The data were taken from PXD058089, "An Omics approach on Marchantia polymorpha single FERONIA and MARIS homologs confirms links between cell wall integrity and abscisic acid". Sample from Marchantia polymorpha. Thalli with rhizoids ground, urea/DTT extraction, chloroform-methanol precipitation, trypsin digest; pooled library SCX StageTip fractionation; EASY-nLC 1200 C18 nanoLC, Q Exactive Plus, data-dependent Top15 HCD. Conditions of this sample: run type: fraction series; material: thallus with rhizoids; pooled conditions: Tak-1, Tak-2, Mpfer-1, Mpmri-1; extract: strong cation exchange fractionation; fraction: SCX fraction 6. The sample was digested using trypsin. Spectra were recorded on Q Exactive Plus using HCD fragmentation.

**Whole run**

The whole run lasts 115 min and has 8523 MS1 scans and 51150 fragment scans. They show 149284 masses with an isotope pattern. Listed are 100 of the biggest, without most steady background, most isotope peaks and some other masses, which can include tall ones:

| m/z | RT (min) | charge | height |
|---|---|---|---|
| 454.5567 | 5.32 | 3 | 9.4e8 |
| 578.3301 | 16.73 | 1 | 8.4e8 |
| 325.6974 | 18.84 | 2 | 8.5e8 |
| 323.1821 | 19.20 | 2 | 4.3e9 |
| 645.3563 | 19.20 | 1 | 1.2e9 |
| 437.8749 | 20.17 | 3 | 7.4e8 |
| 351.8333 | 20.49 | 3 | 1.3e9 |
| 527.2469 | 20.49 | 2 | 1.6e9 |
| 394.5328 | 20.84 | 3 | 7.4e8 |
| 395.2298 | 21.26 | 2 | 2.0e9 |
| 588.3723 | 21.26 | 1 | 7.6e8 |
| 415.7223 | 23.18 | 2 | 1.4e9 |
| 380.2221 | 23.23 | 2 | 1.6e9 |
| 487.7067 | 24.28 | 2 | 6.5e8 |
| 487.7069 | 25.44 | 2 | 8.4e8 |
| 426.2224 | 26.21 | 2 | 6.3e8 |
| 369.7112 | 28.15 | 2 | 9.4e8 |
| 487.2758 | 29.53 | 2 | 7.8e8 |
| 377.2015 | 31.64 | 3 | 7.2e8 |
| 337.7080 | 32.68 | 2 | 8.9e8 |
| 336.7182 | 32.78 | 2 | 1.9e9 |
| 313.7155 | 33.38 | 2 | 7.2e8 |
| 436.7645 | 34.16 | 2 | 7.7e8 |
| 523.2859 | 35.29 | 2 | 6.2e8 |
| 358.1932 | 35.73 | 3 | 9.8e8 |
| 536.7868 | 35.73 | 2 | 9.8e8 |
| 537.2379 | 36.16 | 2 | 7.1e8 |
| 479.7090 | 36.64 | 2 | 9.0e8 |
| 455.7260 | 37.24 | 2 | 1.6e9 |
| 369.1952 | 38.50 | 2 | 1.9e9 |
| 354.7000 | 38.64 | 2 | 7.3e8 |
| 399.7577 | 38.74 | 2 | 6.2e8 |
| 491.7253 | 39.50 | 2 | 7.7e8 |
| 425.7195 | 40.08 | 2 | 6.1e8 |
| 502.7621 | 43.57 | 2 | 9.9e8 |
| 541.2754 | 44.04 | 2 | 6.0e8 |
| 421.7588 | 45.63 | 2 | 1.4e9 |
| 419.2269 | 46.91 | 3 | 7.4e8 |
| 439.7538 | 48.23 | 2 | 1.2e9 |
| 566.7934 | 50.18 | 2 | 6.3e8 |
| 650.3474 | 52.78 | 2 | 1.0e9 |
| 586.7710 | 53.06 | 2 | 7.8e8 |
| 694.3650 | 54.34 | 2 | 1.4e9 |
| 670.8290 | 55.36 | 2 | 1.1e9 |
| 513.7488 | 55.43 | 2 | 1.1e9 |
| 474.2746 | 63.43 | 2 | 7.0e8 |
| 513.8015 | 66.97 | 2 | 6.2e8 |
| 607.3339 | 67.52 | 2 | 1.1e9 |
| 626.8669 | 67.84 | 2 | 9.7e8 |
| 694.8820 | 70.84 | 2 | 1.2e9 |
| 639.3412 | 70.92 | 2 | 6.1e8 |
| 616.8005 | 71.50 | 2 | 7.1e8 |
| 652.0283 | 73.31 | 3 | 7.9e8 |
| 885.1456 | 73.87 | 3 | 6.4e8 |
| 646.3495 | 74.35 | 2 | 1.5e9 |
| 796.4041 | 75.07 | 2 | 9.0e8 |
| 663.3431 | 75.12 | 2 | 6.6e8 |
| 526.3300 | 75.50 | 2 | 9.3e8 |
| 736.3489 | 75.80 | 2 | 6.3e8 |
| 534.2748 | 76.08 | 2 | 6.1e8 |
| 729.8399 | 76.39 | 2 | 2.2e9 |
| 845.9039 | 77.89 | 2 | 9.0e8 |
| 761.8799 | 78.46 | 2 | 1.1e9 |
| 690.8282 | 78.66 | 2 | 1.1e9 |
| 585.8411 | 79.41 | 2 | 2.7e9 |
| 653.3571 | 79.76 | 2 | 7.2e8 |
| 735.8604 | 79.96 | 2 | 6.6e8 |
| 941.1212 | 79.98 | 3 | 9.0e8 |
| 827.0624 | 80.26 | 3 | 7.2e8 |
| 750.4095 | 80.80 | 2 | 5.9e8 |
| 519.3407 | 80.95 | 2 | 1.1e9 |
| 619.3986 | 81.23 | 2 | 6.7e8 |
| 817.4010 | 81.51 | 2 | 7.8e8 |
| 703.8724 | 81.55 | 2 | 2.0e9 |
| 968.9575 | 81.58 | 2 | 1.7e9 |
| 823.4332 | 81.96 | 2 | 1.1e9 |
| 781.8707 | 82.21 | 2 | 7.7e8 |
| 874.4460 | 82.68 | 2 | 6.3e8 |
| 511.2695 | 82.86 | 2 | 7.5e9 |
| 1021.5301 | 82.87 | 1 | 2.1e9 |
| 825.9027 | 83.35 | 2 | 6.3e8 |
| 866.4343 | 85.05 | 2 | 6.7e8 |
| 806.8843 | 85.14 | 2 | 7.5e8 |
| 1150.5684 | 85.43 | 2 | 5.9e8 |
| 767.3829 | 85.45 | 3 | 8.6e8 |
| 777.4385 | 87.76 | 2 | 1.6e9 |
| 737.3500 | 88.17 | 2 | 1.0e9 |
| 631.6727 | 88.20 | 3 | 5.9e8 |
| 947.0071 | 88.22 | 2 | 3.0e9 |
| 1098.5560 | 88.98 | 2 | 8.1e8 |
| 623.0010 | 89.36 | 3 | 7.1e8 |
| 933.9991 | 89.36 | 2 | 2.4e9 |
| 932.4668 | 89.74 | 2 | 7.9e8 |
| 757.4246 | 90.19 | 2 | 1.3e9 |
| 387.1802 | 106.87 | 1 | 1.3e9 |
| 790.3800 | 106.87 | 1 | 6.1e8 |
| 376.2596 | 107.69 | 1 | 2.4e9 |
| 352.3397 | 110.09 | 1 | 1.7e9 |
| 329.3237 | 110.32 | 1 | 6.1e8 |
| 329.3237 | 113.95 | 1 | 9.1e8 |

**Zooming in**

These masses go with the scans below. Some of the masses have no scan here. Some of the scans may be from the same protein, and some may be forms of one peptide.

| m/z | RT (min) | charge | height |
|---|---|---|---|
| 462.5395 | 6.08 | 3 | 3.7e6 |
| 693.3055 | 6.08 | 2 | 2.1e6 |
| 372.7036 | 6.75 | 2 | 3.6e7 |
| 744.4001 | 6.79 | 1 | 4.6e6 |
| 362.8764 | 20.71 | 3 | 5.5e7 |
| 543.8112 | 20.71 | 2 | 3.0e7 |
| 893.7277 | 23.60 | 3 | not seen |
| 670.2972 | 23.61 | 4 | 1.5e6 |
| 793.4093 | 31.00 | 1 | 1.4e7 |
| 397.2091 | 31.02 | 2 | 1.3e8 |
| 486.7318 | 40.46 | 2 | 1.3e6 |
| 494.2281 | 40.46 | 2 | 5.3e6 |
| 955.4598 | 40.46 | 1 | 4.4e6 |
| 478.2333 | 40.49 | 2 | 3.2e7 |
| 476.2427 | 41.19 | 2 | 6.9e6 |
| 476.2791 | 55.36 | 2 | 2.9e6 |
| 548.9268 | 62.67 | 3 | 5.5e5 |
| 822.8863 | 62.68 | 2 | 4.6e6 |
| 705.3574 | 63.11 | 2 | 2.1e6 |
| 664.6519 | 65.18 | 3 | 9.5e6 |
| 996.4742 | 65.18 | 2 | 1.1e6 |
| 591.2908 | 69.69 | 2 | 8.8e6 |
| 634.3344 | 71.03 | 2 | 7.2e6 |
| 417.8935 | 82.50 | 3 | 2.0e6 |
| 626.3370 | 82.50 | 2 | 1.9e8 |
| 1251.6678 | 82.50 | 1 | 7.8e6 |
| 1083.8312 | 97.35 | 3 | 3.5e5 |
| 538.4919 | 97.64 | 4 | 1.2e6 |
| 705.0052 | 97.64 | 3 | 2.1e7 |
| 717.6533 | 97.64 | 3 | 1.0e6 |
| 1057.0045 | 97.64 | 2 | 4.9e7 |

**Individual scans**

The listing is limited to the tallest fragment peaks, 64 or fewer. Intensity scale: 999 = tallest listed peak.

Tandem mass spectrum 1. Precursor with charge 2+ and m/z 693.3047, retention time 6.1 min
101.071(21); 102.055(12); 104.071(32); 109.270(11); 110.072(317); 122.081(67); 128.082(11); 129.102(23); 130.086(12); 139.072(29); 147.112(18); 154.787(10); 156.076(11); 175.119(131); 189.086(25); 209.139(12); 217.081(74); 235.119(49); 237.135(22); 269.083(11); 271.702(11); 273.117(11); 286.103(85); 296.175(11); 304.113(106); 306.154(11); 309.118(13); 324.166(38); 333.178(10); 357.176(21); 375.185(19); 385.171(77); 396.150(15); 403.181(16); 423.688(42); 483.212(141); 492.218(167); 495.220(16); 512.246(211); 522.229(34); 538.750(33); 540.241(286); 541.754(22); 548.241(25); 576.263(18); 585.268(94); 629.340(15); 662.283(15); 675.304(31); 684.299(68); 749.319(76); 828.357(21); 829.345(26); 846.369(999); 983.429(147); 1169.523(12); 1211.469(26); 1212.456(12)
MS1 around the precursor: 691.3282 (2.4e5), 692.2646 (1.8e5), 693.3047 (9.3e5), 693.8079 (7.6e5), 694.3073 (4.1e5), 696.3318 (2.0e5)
What it could be:
- SESVHPSNGGGSDR	0.99
Source protein: FYVE-type domain-containing protein (Mp_6g06950, A0AAF6BPB7)
Fragment assignments:
ion	m/z
Imm-E	102.055
Imm-H	110.072
y1	175.119
a2	189.086
internal VH-28	209.139
b2	217.081
internal HP	235.119
internal VH	237.135
y2-17	273.117
b3-18	286.103
b3	304.113
internal SVH-18	306.154
internal SVH	324.166
a4	375.185
b4-18	385.171
b4	403.181
y9(2+)	423.688
y10-18(2+)	483.212
y10(2+)	492.218
a5	512.246
b5-18	522.229
b5	540.241
y11(2+)	541.754
y6	548.241
y12-18(2+)	576.263
y12(2+)	585.268
y7	662.283
prec-18(2+)	684.299
y8	749.319
y9-18	828.357
y9-17	829.345
y9	846.369
y10	983.429
y12	1169.523

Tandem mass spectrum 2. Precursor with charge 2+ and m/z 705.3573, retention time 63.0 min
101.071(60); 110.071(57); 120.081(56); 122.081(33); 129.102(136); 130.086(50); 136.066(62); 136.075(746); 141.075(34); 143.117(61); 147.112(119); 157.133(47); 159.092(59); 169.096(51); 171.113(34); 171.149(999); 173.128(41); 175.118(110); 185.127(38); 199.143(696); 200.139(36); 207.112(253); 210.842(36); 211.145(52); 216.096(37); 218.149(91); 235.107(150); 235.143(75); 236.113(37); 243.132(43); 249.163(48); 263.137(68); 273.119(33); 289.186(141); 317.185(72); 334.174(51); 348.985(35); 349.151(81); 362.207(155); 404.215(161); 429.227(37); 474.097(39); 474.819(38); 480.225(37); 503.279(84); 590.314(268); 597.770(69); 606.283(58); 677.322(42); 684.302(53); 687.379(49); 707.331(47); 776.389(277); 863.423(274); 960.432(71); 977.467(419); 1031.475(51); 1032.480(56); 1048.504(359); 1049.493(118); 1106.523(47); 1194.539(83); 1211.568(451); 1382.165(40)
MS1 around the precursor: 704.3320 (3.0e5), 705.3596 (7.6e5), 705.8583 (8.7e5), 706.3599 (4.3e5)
What it could be:
- VVYANSWSVDAAK	0.99
Source protein: ER membrane protein complex subunit 1 (AXG93_4094s1010, A0A176VXH6)
Fragment assignments:
ion	m/z
y1-18	129.102
y1-17	130.086
Imm-Y	136.075
y1	147.112
Imm-W	159.092
a2	171.149
b2	199.143
y2-18	200.139
internal YA-28	207.112
y2	218.149
internal YA	235.107
internal VY-28	235.143
internal YA iso1	236.113
internal VY	263.137
internal ANS	273.119
y3	289.186
internal VYA	334.174
internal YAN	349.151
b3	362.207
y4	404.215
y5	503.279
y6	590.314
y11-17(2+)	597.770
y11(2+)	606.283
y7	776.389
y8	863.423
y9-17	960.432
y9	977.467
y10-17	1031.475
y10-17 iso1	1032.480
y10	1048.504
y11-17	1194.539
y11	1211.568

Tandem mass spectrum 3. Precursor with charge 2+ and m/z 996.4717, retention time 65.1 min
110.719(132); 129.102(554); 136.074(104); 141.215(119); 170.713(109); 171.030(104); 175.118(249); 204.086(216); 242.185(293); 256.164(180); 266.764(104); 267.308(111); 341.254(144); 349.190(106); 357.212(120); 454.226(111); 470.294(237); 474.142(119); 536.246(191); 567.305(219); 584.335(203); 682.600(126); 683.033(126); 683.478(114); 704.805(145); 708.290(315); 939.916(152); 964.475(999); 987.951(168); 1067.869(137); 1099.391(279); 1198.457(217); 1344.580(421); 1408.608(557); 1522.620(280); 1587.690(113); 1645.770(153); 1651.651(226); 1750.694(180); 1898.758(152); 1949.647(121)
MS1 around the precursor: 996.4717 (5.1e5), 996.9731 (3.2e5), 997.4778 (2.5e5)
What it could be:
- IKVENPIVEM(+15.99)DGDEMTR	0.99
Source protein: isocitrate dehydrogenase (NADP(+)) (Mp_4g09210, A0AAF6B807)
Fragment assignments:
ion	m/z
y1	175.118
b2	242.185
b3	341.254
internal KVE	357.212
internal ENPI	454.226
b4	470.294
y4	536.246
b5-17	567.305
b5	584.335
y12(2+)	704.805
y6	708.290
y16(2+)	939.916
prec-17(2+)	987.951
y9	1099.391
y10	1198.457
y12	1408.608
y13	1522.620
y14-64	1587.690
y14	1651.651

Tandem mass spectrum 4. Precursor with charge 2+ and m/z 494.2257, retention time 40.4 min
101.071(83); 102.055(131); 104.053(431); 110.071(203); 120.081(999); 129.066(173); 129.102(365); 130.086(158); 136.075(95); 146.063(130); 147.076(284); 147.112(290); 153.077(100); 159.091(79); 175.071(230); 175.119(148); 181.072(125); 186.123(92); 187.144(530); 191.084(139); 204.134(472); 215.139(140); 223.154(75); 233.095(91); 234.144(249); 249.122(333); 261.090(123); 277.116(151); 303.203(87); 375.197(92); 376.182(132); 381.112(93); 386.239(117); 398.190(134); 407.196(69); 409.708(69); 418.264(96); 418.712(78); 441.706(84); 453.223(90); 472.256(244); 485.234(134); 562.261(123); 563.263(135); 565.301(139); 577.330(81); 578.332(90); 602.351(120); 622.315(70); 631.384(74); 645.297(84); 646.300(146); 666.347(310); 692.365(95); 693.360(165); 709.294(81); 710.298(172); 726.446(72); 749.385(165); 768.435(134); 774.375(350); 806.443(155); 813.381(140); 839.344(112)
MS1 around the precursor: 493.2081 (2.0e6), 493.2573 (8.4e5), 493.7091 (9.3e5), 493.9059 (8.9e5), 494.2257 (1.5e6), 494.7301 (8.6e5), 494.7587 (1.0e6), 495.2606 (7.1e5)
What it could be:
- SSM(+15.99)TM(+15.99)ALSK	0.99
Source protein: isocitrate dehydrogenase (NADP(+)) (Mp_4g09210, A0AAF6B807)
Fragment assignments:
ion	m/z
Imm-M	104.053
y1-18	129.102
y1-17	130.086
a2	147.076
y1	147.112
b2	175.071
y2	234.144
y7-64(2+)	375.197
y7-18(2+)	398.190
y7(2+)	407.196
y4	418.264
y8-18(2+)	441.706
y5	565.301
y6-64	602.351
y6	666.347
y7-64	749.385
y7	813.381

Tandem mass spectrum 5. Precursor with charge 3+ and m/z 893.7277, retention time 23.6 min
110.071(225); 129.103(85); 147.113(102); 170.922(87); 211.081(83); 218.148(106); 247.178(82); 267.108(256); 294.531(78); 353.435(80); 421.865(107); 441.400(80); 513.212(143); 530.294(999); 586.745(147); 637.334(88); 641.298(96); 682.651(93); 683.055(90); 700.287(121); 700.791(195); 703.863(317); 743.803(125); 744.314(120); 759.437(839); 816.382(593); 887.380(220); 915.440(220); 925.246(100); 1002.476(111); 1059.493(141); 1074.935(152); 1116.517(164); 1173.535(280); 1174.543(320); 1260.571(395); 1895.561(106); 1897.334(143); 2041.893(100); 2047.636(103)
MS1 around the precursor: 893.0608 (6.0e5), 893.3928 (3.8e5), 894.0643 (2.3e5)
What it could be:
- HEM(+15.99)VKDEATDSGTSGGGSVGNDPNTAK with an M+2 precursor	0.99
Source protein: FYVE-type domain-containing protein (Mp_6g06950, A0AAF6BPB7)
Fragment assignments:
ion	m/z
Imm-H	110.071
y1-18	129.103
y1	147.113
y2	218.148
b2	267.108
b4	513.212
y5	530.294
b10(2+)	586.745
b5	641.298
b13-18(2+)	700.287
b13-17(2+)	700.791
b14-18(2+)	743.803
b14-17(2+)	744.314
y8	816.382
prec-17(3+)	887.380
y9	915.440
y10	1002.476
y11	1059.493
y12	1116.517
y13	1173.535
y13 iso1	1174.543
y14	1260.571

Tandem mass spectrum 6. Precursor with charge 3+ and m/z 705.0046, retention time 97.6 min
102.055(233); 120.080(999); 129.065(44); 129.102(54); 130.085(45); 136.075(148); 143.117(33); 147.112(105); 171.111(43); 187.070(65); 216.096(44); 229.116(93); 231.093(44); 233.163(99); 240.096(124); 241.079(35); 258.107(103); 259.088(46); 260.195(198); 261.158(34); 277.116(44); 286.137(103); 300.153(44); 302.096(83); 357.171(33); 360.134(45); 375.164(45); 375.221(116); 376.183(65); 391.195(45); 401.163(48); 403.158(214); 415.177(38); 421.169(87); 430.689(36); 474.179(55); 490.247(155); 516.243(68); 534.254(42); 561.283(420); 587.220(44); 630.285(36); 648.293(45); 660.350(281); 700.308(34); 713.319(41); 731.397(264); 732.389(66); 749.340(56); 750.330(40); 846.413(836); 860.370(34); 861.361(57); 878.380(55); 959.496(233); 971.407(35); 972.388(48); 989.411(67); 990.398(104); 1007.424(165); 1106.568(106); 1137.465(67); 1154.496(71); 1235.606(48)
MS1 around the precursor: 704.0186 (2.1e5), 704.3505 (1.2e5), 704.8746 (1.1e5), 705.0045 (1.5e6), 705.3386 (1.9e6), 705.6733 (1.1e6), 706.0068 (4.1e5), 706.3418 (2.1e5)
What it could be:
- EQYLNTEEFIDAVADDLK	0.99
Source protein: isocitrate dehydrogenase (NADP(+)) (Mp_4g09210, A0AAF6B807)
Fragment assignments:
ion	m/z
a1	102.055
Imm-F	120.080
y1-18	129.102
y1-17	130.085
Imm-Y	136.075
internal AV-28	143.117
y1	147.112
internal AV	171.111
internal DA	187.070
internal NT	216.096
internal ID	229.116
internal FI-28	233.163
b2-18	240.096
b2-17	241.079
b2	258.107
y2	260.195
internal FI	261.158
internal EF	277.116
internal DAV	286.137
internal IDA	300.153
internal ADD	302.096
internal DAVA	357.171
internal TEE	360.134
y3	375.221
internal FID	376.183
internal YLN	391.195
internal VADD	401.163
b3-18	403.158
internal ADDL	415.177
b3	421.169
internal NTEE	474.179
y4	490.247
b4-18	516.243
b4	534.254
y5	561.283
b5-18	630.285
b5	648.293
y6	660.350
b6	749.340
y8	846.413
b7-18	860.370
b7-17	861.361
b7	878.380
y9	959.496
b8-18	989.411
b8-17	990.398
b8	1007.424
y10	1106.568
b9-17	1137.465
b9	1154.496
y11	1235.606

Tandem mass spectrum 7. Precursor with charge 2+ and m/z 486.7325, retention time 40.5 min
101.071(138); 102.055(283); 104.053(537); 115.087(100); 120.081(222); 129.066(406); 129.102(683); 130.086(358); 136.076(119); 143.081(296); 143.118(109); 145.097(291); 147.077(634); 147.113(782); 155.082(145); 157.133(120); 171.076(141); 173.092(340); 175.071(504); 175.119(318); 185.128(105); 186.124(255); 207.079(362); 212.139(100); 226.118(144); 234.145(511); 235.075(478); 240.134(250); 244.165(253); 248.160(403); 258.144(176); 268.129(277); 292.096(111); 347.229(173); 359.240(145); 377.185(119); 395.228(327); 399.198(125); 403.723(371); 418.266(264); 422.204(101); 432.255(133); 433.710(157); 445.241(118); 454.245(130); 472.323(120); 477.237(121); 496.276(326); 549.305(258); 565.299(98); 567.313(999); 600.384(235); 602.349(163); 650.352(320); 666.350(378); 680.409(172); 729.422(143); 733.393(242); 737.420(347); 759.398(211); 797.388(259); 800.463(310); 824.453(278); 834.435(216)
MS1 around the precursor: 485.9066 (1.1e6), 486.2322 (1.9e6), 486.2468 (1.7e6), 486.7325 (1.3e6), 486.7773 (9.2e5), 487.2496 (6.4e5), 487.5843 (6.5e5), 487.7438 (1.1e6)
What it could be:
- SSMTM(+15.99)ALSK with an M+1 precursor	0.60
- SSM(+15.99)TMALSK with an M+1 precursor	0.35
Same sequence; the site is what is uncertain.
Source protein: isocitrate dehydrogenase (NADP(+)) (Mp_4g09210, A0AAF6B807)
Fragment assignments under the best match:
ion	m/z
Imm-M	104.053
y1-18	129.102
y1-17	130.086
a2	147.077
y1	147.113
b2	175.071
y2	234.145
y3	347.229
y7(2+)	399.198
y4	418.266
y8-18(2+)	433.710
y5	565.299
y6-64	602.349
y6	666.350
y7-64	733.393
y7	797.388

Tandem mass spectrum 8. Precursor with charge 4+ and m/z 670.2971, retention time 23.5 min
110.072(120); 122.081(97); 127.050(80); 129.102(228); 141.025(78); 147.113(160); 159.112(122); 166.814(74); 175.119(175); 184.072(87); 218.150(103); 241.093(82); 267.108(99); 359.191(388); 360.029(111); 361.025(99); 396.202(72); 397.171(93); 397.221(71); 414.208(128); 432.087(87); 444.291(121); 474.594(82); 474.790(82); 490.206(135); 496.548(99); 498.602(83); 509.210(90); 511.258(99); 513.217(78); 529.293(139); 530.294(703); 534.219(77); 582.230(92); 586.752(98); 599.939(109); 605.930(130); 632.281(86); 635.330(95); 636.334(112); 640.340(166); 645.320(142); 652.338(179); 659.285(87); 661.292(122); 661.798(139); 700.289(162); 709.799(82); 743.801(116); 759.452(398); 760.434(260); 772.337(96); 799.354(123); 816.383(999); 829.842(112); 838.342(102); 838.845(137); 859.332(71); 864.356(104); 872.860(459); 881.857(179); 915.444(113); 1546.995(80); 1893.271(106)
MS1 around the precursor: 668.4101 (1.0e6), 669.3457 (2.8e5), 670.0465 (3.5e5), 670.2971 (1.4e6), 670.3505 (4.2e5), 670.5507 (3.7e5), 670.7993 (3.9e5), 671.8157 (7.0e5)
What it could be:
- HEM(+15.99)VKDEATDSGTSGGGSVGNDPNTAK with an M+1 precursor	0.90
Source protein: FYVE-type domain-containing protein (Mp_6g06950, A0AAF6BPB7)
Fragment assignments:
ion	m/z
Imm-H	110.072
y1-18	129.102
y1	147.113
y2	218.150
b2	267.108
b4	513.217
y5	530.294
b10(2+)	586.752
y6	645.320
b13-18(2+)	700.289
b14-18(2+)	743.801
y8-17	799.354
y8	816.383
b17-17(2+)	829.842
b17(2+)	838.342
b17(2+) iso1	838.845
b18-18(2+)	872.860
b18(2+)	881.857
y9	915.444

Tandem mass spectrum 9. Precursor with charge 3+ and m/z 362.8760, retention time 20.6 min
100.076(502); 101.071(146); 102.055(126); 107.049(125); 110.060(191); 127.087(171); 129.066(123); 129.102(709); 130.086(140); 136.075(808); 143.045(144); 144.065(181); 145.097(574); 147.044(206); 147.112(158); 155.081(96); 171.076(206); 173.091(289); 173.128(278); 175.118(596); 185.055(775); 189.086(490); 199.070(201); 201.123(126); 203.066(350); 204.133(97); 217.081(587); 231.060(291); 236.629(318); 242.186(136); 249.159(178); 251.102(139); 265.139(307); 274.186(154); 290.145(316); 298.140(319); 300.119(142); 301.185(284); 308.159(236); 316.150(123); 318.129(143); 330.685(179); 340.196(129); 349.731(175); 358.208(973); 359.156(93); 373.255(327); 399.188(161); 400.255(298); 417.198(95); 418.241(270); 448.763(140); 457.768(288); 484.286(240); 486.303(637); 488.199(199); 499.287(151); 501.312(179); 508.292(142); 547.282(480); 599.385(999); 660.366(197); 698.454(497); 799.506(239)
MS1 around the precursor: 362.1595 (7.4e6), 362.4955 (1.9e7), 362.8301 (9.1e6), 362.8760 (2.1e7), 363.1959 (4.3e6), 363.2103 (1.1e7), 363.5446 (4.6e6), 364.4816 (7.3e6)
What it could be:
- ATDTVIKGPGK	0.99
Source protein: isocitrate dehydrogenase (NADP(+)) (Mp_4g09210, A0AAF6B807)
Fragment assignments:
ion	m/z
y1-18	129.102
y1-17	130.086
a2	145.097
y1	147.112
b2-18	155.081
b2	173.091
y2	204.133
internal DTV-18	298.140
internal TDT-18	300.119
y3	301.185
internal DTV	316.150
internal TDT	318.129
y4-18	340.196
y7(2+)	349.731
y4	358.208
y8(2+)	400.255
internal TDTV	417.198
y9-18(2+)	448.763
y9(2+)	457.768
y5	486.303
y10-18(2+)	499.287
y10(2+)	508.292
y6	599.385
y7	698.454
y8	799.506
Probably mixed in: KDDEVQVVR, charge 3, m/z 363.20; its peaks: y1 175.118, y2 274.186, b3 359.156, y3 373.255, b4 488.199, y4 501.312

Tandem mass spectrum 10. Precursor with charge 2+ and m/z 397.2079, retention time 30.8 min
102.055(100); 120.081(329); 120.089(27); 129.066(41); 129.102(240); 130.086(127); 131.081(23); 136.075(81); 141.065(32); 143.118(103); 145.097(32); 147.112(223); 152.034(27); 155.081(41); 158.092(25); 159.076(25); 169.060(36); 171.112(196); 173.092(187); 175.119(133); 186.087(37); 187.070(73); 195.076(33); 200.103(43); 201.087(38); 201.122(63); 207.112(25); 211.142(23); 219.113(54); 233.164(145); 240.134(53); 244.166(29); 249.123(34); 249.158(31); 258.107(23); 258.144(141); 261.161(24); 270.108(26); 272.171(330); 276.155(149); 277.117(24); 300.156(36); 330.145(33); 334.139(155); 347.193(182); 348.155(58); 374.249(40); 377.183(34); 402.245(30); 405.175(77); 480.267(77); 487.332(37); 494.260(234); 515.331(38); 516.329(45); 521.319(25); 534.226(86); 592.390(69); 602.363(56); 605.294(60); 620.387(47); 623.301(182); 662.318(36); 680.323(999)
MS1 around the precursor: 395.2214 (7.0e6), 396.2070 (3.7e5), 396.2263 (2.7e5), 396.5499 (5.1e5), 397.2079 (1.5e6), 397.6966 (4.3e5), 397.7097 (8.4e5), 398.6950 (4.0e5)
What it could be:
- LGEFAEK	0.99
Source protein: isocitrate dehydrogenase (NADP(+)) (Mp_4g09210, A0AAF6B807)
Fragment assignments:
ion	m/z
Imm-E	102.055
Imm-F	120.081
y1-18	129.102
y1-17	130.086
a2	143.118
y1	147.112
internal GE-28	159.076
internal GE-18	169.060
b2	171.112
internal AE-28	173.092
internal GE	187.070
internal AE	201.087
internal FA	219.113
internal EF-28	249.123
y2-18	258.144
y2	276.155
internal EF	277.117
b3	300.156
internal EFA-18	330.145
internal GEF	334.139
y3	347.193
internal EFA	348.155
internal GEFA	405.175
y4	494.260
y5-18	605.294
y5	623.301
y6-18	662.318
y6	680.323

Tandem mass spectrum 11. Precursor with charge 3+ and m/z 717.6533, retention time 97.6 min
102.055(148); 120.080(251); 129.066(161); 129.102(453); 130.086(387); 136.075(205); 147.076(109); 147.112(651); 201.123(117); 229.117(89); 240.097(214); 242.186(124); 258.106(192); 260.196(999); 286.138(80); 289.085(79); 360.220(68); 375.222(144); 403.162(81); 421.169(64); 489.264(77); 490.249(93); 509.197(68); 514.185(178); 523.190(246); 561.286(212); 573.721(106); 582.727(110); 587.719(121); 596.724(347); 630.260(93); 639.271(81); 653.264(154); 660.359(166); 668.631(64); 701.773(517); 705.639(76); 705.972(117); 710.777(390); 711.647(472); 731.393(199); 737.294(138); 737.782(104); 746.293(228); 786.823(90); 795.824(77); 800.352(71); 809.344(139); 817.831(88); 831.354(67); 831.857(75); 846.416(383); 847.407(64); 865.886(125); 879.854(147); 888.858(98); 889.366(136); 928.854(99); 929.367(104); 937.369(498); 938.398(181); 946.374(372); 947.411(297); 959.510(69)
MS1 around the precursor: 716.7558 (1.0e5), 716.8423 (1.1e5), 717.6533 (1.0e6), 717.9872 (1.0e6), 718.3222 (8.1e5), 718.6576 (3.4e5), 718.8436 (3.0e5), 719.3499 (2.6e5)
Against scan 6, this peptide measures about 37.95 Da heavier. Shared peaks include that scan's y1, y2, y3, y4, y5, y6, y8 and y9.
What it could be:
- EQYLNTEEFIDAVADDLK with a calcium ion in place of two protons (+37.947 Da); the site is not settled	0.90
Source protein: isocitrate dehydrogenase (NADP(+)) (Mp_4g09210, A0AAF6B807)
Fragment assignments:
ion	m/z
a1	102.055
Imm-F	120.080
y1-18	129.102
y1-17	130.086
Imm-Y	136.075
y1	147.112
internal ID-28	201.123
internal ID	229.117
b2-18	240.097
y2-18	242.186
b2	258.106
y2	260.196
internal DAV	286.138
y3	375.222
b3-18	403.162
b3	421.169
y4	490.249
y5	561.286
y6	660.359
prec-18(3+)	711.647
y7	731.393
y14-18(2+)	800.352
y14(2+)	809.344
y8	846.416
y15(2+)	865.886
y16(2+)	947.411
y9	959.510

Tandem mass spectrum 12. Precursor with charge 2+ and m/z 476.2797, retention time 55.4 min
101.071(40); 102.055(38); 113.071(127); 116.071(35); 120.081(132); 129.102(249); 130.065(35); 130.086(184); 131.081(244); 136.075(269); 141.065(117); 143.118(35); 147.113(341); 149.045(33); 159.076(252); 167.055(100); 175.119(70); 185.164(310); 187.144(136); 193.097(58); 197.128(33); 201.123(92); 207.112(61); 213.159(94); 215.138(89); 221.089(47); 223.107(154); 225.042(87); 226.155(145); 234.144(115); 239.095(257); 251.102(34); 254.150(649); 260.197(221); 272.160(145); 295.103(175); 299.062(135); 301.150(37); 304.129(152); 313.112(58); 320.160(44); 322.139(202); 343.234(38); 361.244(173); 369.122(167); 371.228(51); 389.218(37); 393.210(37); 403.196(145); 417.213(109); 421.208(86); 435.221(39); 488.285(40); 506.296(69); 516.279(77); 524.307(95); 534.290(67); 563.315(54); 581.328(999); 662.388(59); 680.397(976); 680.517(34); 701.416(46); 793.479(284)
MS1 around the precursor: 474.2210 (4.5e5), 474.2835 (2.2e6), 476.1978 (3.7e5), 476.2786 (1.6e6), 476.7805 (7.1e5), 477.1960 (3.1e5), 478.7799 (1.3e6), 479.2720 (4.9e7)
What it could be:
- GTIVGYTIK	0.99
Source protein: ER membrane protein complex subunit 1 (AXG93_4094s1010, A0A176VXH6)
Fragment assignments:
ion	m/z
y1-18	129.102
y1-17	130.086
a2	131.081
Imm-Y	136.075
b2-18	141.065
y1	147.113
b2	159.076
internal IV-28	185.164
internal TI-28	187.144
internal TI-18	197.128
internal IV	213.159
internal TI	215.138
b3-18	254.150
y2	260.197
b3	272.160
internal GYT-18	304.129
internal VGY	320.160
internal GYT	322.139
y3-18	343.234
y3	361.244
b4	371.228
internal VGYT	421.208
internal GYTI	435.221
y4-18	506.296
y4	524.307
y5-18	563.315
y5	581.328
y6-18	662.388
y6	680.397
y7	793.479

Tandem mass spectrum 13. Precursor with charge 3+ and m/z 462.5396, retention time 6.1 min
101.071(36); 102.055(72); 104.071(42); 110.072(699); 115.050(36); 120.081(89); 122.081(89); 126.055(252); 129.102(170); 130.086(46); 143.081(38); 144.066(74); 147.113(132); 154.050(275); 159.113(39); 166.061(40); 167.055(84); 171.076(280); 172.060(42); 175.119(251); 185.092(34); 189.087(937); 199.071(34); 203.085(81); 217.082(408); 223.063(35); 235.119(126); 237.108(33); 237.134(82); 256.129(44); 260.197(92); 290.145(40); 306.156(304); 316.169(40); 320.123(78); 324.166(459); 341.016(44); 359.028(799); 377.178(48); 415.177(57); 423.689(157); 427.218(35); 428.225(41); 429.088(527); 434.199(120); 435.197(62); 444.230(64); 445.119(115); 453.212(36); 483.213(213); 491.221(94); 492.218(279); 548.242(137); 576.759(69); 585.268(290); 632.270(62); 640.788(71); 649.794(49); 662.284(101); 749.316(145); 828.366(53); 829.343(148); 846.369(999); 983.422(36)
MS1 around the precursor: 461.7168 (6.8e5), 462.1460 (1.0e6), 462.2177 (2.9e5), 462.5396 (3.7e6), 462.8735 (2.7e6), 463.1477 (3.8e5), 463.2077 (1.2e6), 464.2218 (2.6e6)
Same neutral mass as scan 1, in a different charge state and at about the same time. Shared peaks include scan 1's y6, y7, y8, y9, y9(2+), y10, y10(2+) and y12(2+).
What it could be:
- SESVHPSNGGGSDR	0.99
Source protein: FYVE-type domain-containing protein (Mp_6g06950, A0AAF6BPB7)
Fragment assignments:
ion	m/z
Imm-E	102.055
Imm-H	110.072
internal GG	115.050
y1	175.119
internal PS	185.092
a2	189.087
b2-18	199.071
b2	217.082
internal HP	235.119
y5-18(2+)	237.108
internal VH	237.134
y2	290.145
internal SVH-18	306.156
internal SVH	324.166
y3	377.178
y9-17(2+)	415.177
y9(2+)	423.689
y4	434.199
internal ESVH	453.212
y10-18(2+)	483.213
y5	491.221
y10(2+)	492.218
y6	548.242
y12-17(2+)	576.759
y12(2+)	585.268
y13-18(2+)	640.788
y13(2+)	649.794
y7	662.284
y8	749.316
y9-18	828.366
y9-17	829.343
y9	846.369
y10	983.422

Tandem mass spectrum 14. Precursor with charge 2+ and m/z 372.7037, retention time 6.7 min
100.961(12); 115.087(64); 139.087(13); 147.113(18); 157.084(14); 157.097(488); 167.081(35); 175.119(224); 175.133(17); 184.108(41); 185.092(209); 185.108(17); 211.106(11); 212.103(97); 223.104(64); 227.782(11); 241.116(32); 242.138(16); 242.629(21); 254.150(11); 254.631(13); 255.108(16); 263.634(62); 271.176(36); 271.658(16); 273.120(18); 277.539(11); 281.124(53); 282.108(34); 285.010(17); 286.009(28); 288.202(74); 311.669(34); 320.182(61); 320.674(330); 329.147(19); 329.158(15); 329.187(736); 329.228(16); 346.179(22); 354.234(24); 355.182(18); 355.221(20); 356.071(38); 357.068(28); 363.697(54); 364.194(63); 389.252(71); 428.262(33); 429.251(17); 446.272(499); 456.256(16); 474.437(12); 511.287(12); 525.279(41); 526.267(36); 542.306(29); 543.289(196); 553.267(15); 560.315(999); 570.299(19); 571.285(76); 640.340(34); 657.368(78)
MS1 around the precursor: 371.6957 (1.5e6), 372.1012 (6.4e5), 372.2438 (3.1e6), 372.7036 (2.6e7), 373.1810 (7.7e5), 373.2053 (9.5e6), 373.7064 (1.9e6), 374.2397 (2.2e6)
What it could be:
- SPNGTIR	0.99
Source protein: isocitrate dehydrogenase (NADP(+)) (Mp_4g09210, A0AAF6B807)
Fragment assignments:
ion	m/z
a2	157.097
b2-18	167.081
y1	175.119
internal PN-28	184.108
b2	185.092
internal PN	212.103
internal NGT-18	255.108
y2-17	271.176
y5-18(2+)	271.658
internal NGT	273.120
b3-18	281.124
b3-17	282.108
y2	288.202
y6-18(2+)	320.182
y6-17(2+)	320.674
y6(2+)	329.187
prec-18(2+)	363.697
prec-17(2+)	364.194
y3	389.252
y4-18	428.262
y4	446.272
y5-18	542.306
y5-17	543.289
b6-17	553.267
y5	560.315
y6-17	640.340
y6	657.368

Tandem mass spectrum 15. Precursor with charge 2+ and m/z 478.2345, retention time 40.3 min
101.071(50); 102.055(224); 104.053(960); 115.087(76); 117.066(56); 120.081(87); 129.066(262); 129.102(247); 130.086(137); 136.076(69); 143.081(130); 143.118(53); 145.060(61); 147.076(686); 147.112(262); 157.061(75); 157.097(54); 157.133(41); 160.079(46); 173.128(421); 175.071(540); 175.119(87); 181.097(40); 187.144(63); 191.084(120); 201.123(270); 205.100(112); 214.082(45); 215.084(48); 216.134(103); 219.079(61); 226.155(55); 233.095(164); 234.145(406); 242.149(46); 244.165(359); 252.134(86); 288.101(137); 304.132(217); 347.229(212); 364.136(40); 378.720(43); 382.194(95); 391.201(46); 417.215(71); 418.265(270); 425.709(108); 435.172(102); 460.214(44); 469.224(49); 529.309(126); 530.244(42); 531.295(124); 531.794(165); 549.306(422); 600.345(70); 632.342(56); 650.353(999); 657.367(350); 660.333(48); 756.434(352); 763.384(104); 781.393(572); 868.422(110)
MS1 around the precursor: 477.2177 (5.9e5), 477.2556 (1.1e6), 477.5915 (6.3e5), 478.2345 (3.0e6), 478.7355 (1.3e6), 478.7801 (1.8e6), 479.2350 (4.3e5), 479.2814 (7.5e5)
Against scan 4, the neutral mass is about 31.98 Da lighter. Recurring here: that scan's b2, y1, y2 and y4. Shifted by that mass, divided by the ion's charge: that scan's y7 to 781.393, y7(2+) to 391.201.
What it could be:
- SSMTMALSK	0.99
Source protein: isocitrate dehydrogenase (NADP(+)) (Mp_4g09210, A0AAF6B807)
Fragment assignments:
ion	m/z
Imm-M	104.053
y1-18	129.102
y1-17	130.086
a2	147.076
y1	147.112
b2-18	157.061
b2	175.071
internal SM-28	191.084
y4-17(2+)	201.123
internal MT-28	205.100
internal MT-18	215.084
y2-18	216.134
internal SM	219.079
internal MT	233.095
y2	234.145
b3-18	288.101
internal TMA	304.132
y3	347.229
internal MTM	364.136
y7-18(2+)	382.194
y7(2+)	391.201
internal TMAL	417.215
y4	418.265
y8-18(2+)	425.709
internal MTMA	435.172
prec-18(2+)	469.224
y5-18	531.295
y5	549.306
y6-18	632.342
y6	650.353
y7-18	763.384
y7	781.393
y8	868.422
Probably mixed in: SIVGAGVTPR, charge 2, m/z 478.78; its peaks: y1 175.119, y5 529.309, y6 600.345, y7 657.367, y8 756.434

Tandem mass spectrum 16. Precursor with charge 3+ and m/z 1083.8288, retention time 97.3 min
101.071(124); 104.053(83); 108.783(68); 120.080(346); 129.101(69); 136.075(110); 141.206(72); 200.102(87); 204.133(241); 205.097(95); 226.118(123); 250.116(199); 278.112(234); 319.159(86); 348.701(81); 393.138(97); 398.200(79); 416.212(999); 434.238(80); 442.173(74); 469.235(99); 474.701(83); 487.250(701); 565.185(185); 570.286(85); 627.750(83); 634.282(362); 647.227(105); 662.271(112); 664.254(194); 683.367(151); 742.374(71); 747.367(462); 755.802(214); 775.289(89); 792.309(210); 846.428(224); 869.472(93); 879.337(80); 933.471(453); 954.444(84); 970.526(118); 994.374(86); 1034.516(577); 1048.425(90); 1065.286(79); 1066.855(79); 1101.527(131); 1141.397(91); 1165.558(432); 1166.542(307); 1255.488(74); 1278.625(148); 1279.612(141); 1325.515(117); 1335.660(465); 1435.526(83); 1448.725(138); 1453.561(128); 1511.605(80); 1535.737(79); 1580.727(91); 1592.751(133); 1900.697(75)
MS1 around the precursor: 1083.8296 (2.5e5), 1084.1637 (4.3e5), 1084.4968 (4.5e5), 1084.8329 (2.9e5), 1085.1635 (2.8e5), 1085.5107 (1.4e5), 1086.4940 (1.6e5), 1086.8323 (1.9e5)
What it could be:
- NYDGDVQSDM(+15.99)LAQGFGSLGLMTSVLM(+15.99)APDGK	0.99
Source protein: isocitrate dehydrogenase (NADP(+)) (Mp_4g09210, A0AAF6B807)
Fragment assignments:
ion	m/z
Imm-Q	101.071
Imm-M	104.053
Imm-F	120.080
y1-18	129.101
Imm-Y	136.075
internal AQ	200.102
y2	204.133
internal GF	205.097
a2	250.116
b2	278.112
y3	319.159
b3	393.138
y4-18	398.200
y4	416.212
y5-18	469.235
y5	487.250
b5	565.185
y6-64	570.286
y6	634.282
b6-17	647.227
b6	664.254
y7-64	683.367
y7	747.367
b7-17	775.289
b7	792.309
y8	846.428
y9-64	869.472
b8	879.337
y9	933.471
b9	994.374
y10	1034.516
b10	1141.397
y11	1165.558
y12	1278.625
b12	1325.515
y13	1335.660
y14	1448.725
b13	1453.561

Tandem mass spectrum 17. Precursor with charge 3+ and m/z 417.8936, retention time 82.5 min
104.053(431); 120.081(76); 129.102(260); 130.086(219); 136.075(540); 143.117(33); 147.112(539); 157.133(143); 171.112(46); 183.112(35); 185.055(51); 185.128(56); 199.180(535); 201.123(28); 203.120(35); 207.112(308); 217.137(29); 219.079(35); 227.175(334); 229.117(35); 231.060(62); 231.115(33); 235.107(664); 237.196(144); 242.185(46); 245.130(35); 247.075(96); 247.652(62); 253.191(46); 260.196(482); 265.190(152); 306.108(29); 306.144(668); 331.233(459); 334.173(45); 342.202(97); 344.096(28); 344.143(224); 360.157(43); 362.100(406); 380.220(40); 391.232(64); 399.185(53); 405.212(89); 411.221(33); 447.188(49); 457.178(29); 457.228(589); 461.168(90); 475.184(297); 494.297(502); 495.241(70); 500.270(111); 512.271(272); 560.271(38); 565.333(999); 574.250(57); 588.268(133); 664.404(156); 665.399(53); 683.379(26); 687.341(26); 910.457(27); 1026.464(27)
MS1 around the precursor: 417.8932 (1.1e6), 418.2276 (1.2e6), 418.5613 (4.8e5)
What it could be:
- LIDDMVAYAIK	0.99
Source protein: isocitrate dehydrogenase (NADP(+)) (Mp_4g09210, A0AAF6B807)
Fragment assignments:
ion	m/z
Imm-M	104.053
y1-18	129.102
y1-17	130.086
Imm-Y	136.075
internal VA-28	143.117
y1	147.112
internal AI-28	157.133
internal VA	171.112
internal AI	185.128
a2	199.180
internal ID-28	201.123
internal MV-28	203.120
internal AY-28	207.112
internal DM-28	219.079
b2	227.175
internal ID	229.117
internal DD	231.060
internal MV	231.115
internal AY	235.107
y2-18	242.185
internal DM	247.075
y4(2+)	247.652
y2	260.196
internal AYA	306.144
y3	331.233
internal VAY	334.173
b3	342.202
internal IDD	344.143
internal DDM	362.100
internal VAYA	405.212
b4	457.228
internal DDMV	461.168
internal IDDM	475.184
y4	494.297
a5	560.271
y5	565.333
b5	588.268
y6	664.404
b6	687.341

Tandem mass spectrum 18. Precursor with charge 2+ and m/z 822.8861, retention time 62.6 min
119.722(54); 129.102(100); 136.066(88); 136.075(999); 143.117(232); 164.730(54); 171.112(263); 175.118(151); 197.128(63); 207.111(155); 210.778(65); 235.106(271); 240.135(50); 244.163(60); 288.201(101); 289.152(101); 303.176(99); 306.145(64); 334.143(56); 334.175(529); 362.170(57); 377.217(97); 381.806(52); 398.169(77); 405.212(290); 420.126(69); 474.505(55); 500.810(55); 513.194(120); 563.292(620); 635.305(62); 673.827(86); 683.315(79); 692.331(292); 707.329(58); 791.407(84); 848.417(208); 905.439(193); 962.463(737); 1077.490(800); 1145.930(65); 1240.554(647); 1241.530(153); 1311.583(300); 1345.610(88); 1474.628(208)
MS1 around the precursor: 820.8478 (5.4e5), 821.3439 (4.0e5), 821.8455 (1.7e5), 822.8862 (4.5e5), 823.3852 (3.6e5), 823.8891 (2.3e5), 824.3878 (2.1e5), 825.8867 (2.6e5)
What it could be:
- AVYAYDGGGVEPYGAR	0.99
Source protein: FYVE-type domain-containing protein (Mp_6g06950, A0AAF6BPB7)
Fragment assignments:
ion	m/z
Imm-Y	136.075
a2	143.117
b2	171.112
y1	175.118
internal YA-28	207.111
internal YA	235.106
y3	303.176
b3	334.175
a4	377.217
internal YAY	398.169
b4	405.212
internal YAYD	513.194
y5	563.292
y6	692.331
y7	791.407
y8	848.417
y9	905.439
y10	962.463
y11	1077.490
y12	1240.554
y13	1311.583

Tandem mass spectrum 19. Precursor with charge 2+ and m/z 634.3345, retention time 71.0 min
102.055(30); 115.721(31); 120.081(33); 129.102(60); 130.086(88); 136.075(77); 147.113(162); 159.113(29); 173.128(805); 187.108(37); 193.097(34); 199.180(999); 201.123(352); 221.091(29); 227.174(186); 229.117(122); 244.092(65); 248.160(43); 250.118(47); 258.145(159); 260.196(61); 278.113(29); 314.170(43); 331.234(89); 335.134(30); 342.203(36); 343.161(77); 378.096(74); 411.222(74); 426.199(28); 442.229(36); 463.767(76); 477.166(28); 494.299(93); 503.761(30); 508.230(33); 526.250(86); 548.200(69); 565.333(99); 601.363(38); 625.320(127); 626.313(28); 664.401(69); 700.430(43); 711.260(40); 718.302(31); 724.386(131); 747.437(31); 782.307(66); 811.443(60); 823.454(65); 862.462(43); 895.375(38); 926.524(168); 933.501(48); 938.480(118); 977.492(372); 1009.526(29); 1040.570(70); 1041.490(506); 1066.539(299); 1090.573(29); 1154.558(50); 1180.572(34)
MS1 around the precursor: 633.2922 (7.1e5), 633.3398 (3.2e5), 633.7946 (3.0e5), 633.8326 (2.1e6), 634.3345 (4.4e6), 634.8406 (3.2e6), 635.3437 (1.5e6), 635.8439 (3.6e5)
Compared with scan 17, the neutral mass is about 16.00 Da heavier. The peaks in common include that scan's b2, b3, y1, y2, y3, y4, y5 and y6.
What it could be:
- LIDDM(+15.99)VAYAIK	0.99
Source protein: isocitrate dehydrogenase (NADP(+)) (Mp_4g09210, A0AAF6B807)
Fragment assignments:
ion	m/z
y1-18	129.102
y1-17	130.086
Imm-Y	136.075
y1	147.113
a2	199.180
b2	227.174
y2	260.196
y3	331.234
b3	342.203
internal DDM(+15.99)	378.096
internal DDM(+15.99)V	477.166
y4	494.299
y5	565.333
prec-18(2+)	625.320
y6	664.401
y7-64	747.437
y7	811.443
y8-64	862.462
y9-64	977.492
y9	1041.490
y10-64	1090.573
y10	1154.558
Probably mixed in: SLGADVVVDYTK, charge 2, m/z 633.83; its peaks: b2 201.123, y2 248.160, b3 258.145, y3 411.222, y4 526.250, y6 724.386, y7 823.454, y8 938.480, y10 1066.539

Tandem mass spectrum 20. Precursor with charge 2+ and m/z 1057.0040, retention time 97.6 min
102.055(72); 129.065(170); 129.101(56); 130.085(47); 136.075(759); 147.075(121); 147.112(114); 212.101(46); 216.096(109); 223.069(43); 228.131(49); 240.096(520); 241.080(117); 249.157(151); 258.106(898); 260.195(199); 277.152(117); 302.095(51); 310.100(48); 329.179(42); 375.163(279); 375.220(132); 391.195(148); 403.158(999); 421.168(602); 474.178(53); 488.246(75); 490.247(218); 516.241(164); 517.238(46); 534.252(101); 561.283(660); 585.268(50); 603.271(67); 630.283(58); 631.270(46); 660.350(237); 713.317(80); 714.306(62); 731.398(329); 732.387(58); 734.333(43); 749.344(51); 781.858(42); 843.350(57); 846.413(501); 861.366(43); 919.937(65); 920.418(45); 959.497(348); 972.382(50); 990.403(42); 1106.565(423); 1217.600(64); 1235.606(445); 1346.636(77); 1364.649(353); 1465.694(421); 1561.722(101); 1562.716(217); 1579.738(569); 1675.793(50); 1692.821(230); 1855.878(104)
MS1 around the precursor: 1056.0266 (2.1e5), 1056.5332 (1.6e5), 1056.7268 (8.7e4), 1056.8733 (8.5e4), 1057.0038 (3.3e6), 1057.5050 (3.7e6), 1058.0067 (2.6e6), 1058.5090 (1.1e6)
The same neutral mass as scan 6, at another charge and at about the same time. Recurring here: scan 6's y3, y4, y5, y6, y8, y9, y10 and y11.
What it could be:
- EQYLNTEEFIDAVADDLK	0.99
Source protein: isocitrate dehydrogenase (NADP(+)) (Mp_4g09210, A0AAF6B807)
Fragment assignments:
ion	m/z
a1	102.055
y1-18	129.101
y1-17	130.085
Imm-Y	136.075
y1	147.112
internal NT	216.096
internal LN	228.131
b2-18	240.096
b2-17	241.080
internal YL-28	249.157
b2	258.106
y2	260.195
internal YL	277.152
internal ADD	302.095
internal LNT	329.179
y3	375.220
internal YLN	391.195
b3-18	403.158
b3	421.168
internal NTEE	474.178
y4	490.247
b4-18	516.241
b4	534.252
y5	561.283
b5-18	630.283
b5-17	631.270
y6	660.350
b6	749.344
y14-17(2+)	781.858
y8	846.413
y16-17(2+)	919.937
y9	959.497
b8-17	990.403
y10	1106.565
y11-18	1217.600
y11	1235.606
y12-18	1346.636
y12	1364.649
y13	1465.694
y14-18	1561.722
y14-17	1562.716
y14	1579.738
y15-17	1675.793
y15	1692.821
y16	1855.878

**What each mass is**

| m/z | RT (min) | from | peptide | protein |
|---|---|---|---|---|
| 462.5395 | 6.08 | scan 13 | SESVHPSNGGGSDR | FYVE-type domain-containing protein (A0AAF6BPB7) |
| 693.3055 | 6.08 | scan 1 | SESVHPSNGGGSDR | FYVE-type domain-containing protein (A0AAF6BPB7) |
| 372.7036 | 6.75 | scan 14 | SPNGTIR | isocitrate dehydrogenase (NADP(+)) (A0AAF6B807) |
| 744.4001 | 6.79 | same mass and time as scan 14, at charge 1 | SPNGTIR | isocitrate dehydrogenase (NADP(+)) (A0AAF6B807) |
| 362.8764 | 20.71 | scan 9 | ATDTVIKGPGK | isocitrate dehydrogenase (NADP(+)) (A0AAF6B807) |
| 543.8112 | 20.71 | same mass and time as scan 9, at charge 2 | ATDTVIKGPGK | isocitrate dehydrogenase (NADP(+)) (A0AAF6B807) |
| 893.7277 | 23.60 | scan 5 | HEM(+15.99)VKDEATDSGTSGGGSVGNDPNTAK with an M+2 precursor | FYVE-type domain-containing protein (A0AAF6BPB7) |
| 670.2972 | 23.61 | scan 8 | HEM(+15.99)VKDEATDSGTSGGGSVGNDPNTAK with an M+1 precursor | FYVE-type domain-containing protein (A0AAF6BPB7) |
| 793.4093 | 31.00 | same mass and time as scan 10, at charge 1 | LGEFAEK | isocitrate dehydrogenase (NADP(+)) (A0AAF6B807) |
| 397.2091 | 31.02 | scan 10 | LGEFAEK | isocitrate dehydrogenase (NADP(+)) (A0AAF6B807) |
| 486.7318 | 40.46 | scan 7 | SSMTM(+15.99)ALSK with an M+1 precursor (site uncertain) | isocitrate dehydrogenase (NADP(+)) (A0AAF6B807) |
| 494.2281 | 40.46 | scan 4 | SSM(+15.99)TM(+15.99)ALSK | isocitrate dehydrogenase (NADP(+)) (A0AAF6B807) |
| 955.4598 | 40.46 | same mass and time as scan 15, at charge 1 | SSMTMALSK | isocitrate dehydrogenase (NADP(+)) (A0AAF6B807) |
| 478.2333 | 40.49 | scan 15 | SSMTMALSK | isocitrate dehydrogenase (NADP(+)) (A0AAF6B807) |
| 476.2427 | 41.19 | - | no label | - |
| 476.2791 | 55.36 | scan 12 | GTIVGYTIK | ER membrane protein complex subunit 1 (A0A176VXH6) |
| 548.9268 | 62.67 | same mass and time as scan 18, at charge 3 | AVYAYDGGGVEPYGAR | FYVE-type domain-containing protein (A0AAF6BPB7) |
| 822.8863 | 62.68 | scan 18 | AVYAYDGGGVEPYGAR | FYVE-type domain-containing protein (A0AAF6BPB7) |
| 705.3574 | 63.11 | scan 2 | VVYANSWSVDAAK | ER membrane protein complex subunit 1 (A0A176VXH6) |
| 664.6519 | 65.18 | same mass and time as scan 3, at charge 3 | IKVENPIVEM(+15.99)DGDEMTR | isocitrate dehydrogenase (NADP(+)) (A0AAF6B807) |
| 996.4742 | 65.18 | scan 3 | IKVENPIVEM(+15.99)DGDEMTR | isocitrate dehydrogenase (NADP(+)) (A0AAF6B807) |
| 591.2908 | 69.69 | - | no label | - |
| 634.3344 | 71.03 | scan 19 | LIDDM(+15.99)VAYAIK | isocitrate dehydrogenase (NADP(+)) (A0AAF6B807) |
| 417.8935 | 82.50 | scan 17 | LIDDMVAYAIK | isocitrate dehydrogenase (NADP(+)) (A0AAF6B807) |
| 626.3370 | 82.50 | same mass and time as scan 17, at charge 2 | LIDDMVAYAIK | isocitrate dehydrogenase (NADP(+)) (A0AAF6B807) |
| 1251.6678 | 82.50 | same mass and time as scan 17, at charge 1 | LIDDMVAYAIK | isocitrate dehydrogenase (NADP(+)) (A0AAF6B807) |
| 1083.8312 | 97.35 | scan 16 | NYDGDVQSDM(+15.99)LAQGFGSLGLMTSVLM(+15.99)APDGK | isocitrate dehydrogenase (NADP(+)) (A0AAF6B807) |
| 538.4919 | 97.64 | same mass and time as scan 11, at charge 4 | EQYLNTEEFIDAVADDLK with a calcium ion in place of two protons (+37.947 Da) (unlocalised) | isocitrate dehydrogenase (NADP(+)) (A0AAF6B807) |
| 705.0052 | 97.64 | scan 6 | EQYLNTEEFIDAVADDLK | isocitrate dehydrogenase (NADP(+)) (A0AAF6B807) |
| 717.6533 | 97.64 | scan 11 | EQYLNTEEFIDAVADDLK and a calcium ion in place of two protons (+37.947 Da), position not fixed by the fragments | isocitrate dehydrogenase (NADP(+)) (A0AAF6B807) |
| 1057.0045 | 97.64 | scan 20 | EQYLNTEEFIDAVADDLK | isocitrate dehydrogenase (NADP(+)) (A0AAF6B807) |

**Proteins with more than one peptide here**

- Scans 1, 5, 8, 13 and 18: 3 peptides of FYVE-type domain-containing protein (Mp_6g06950, A0AAF6BPB7). These scans cover residues 205-218, 227-242 and 384-410 of its 656 residues.
- Scans 2 and 12: 2 peptides of ER membrane protein complex subunit 1 (AXG93_4094s1010, A0A176VXH6). These scans cover residues 357-369 and 652-660 of its 998 residues.
- Scans 3, 4, 6, 7, 9, 10, 11, 14, 15, 16, 17, 19 and 20: 8 peptides of isocitrate dehydrogenase (NADP(+)) (Mp_4g09210, A0AAF6B807). These scans cover residues 113-129, 203-209, 250-260, 304-312, 359-369, 380-410, 461-467 and 497-514 of its 519 residues.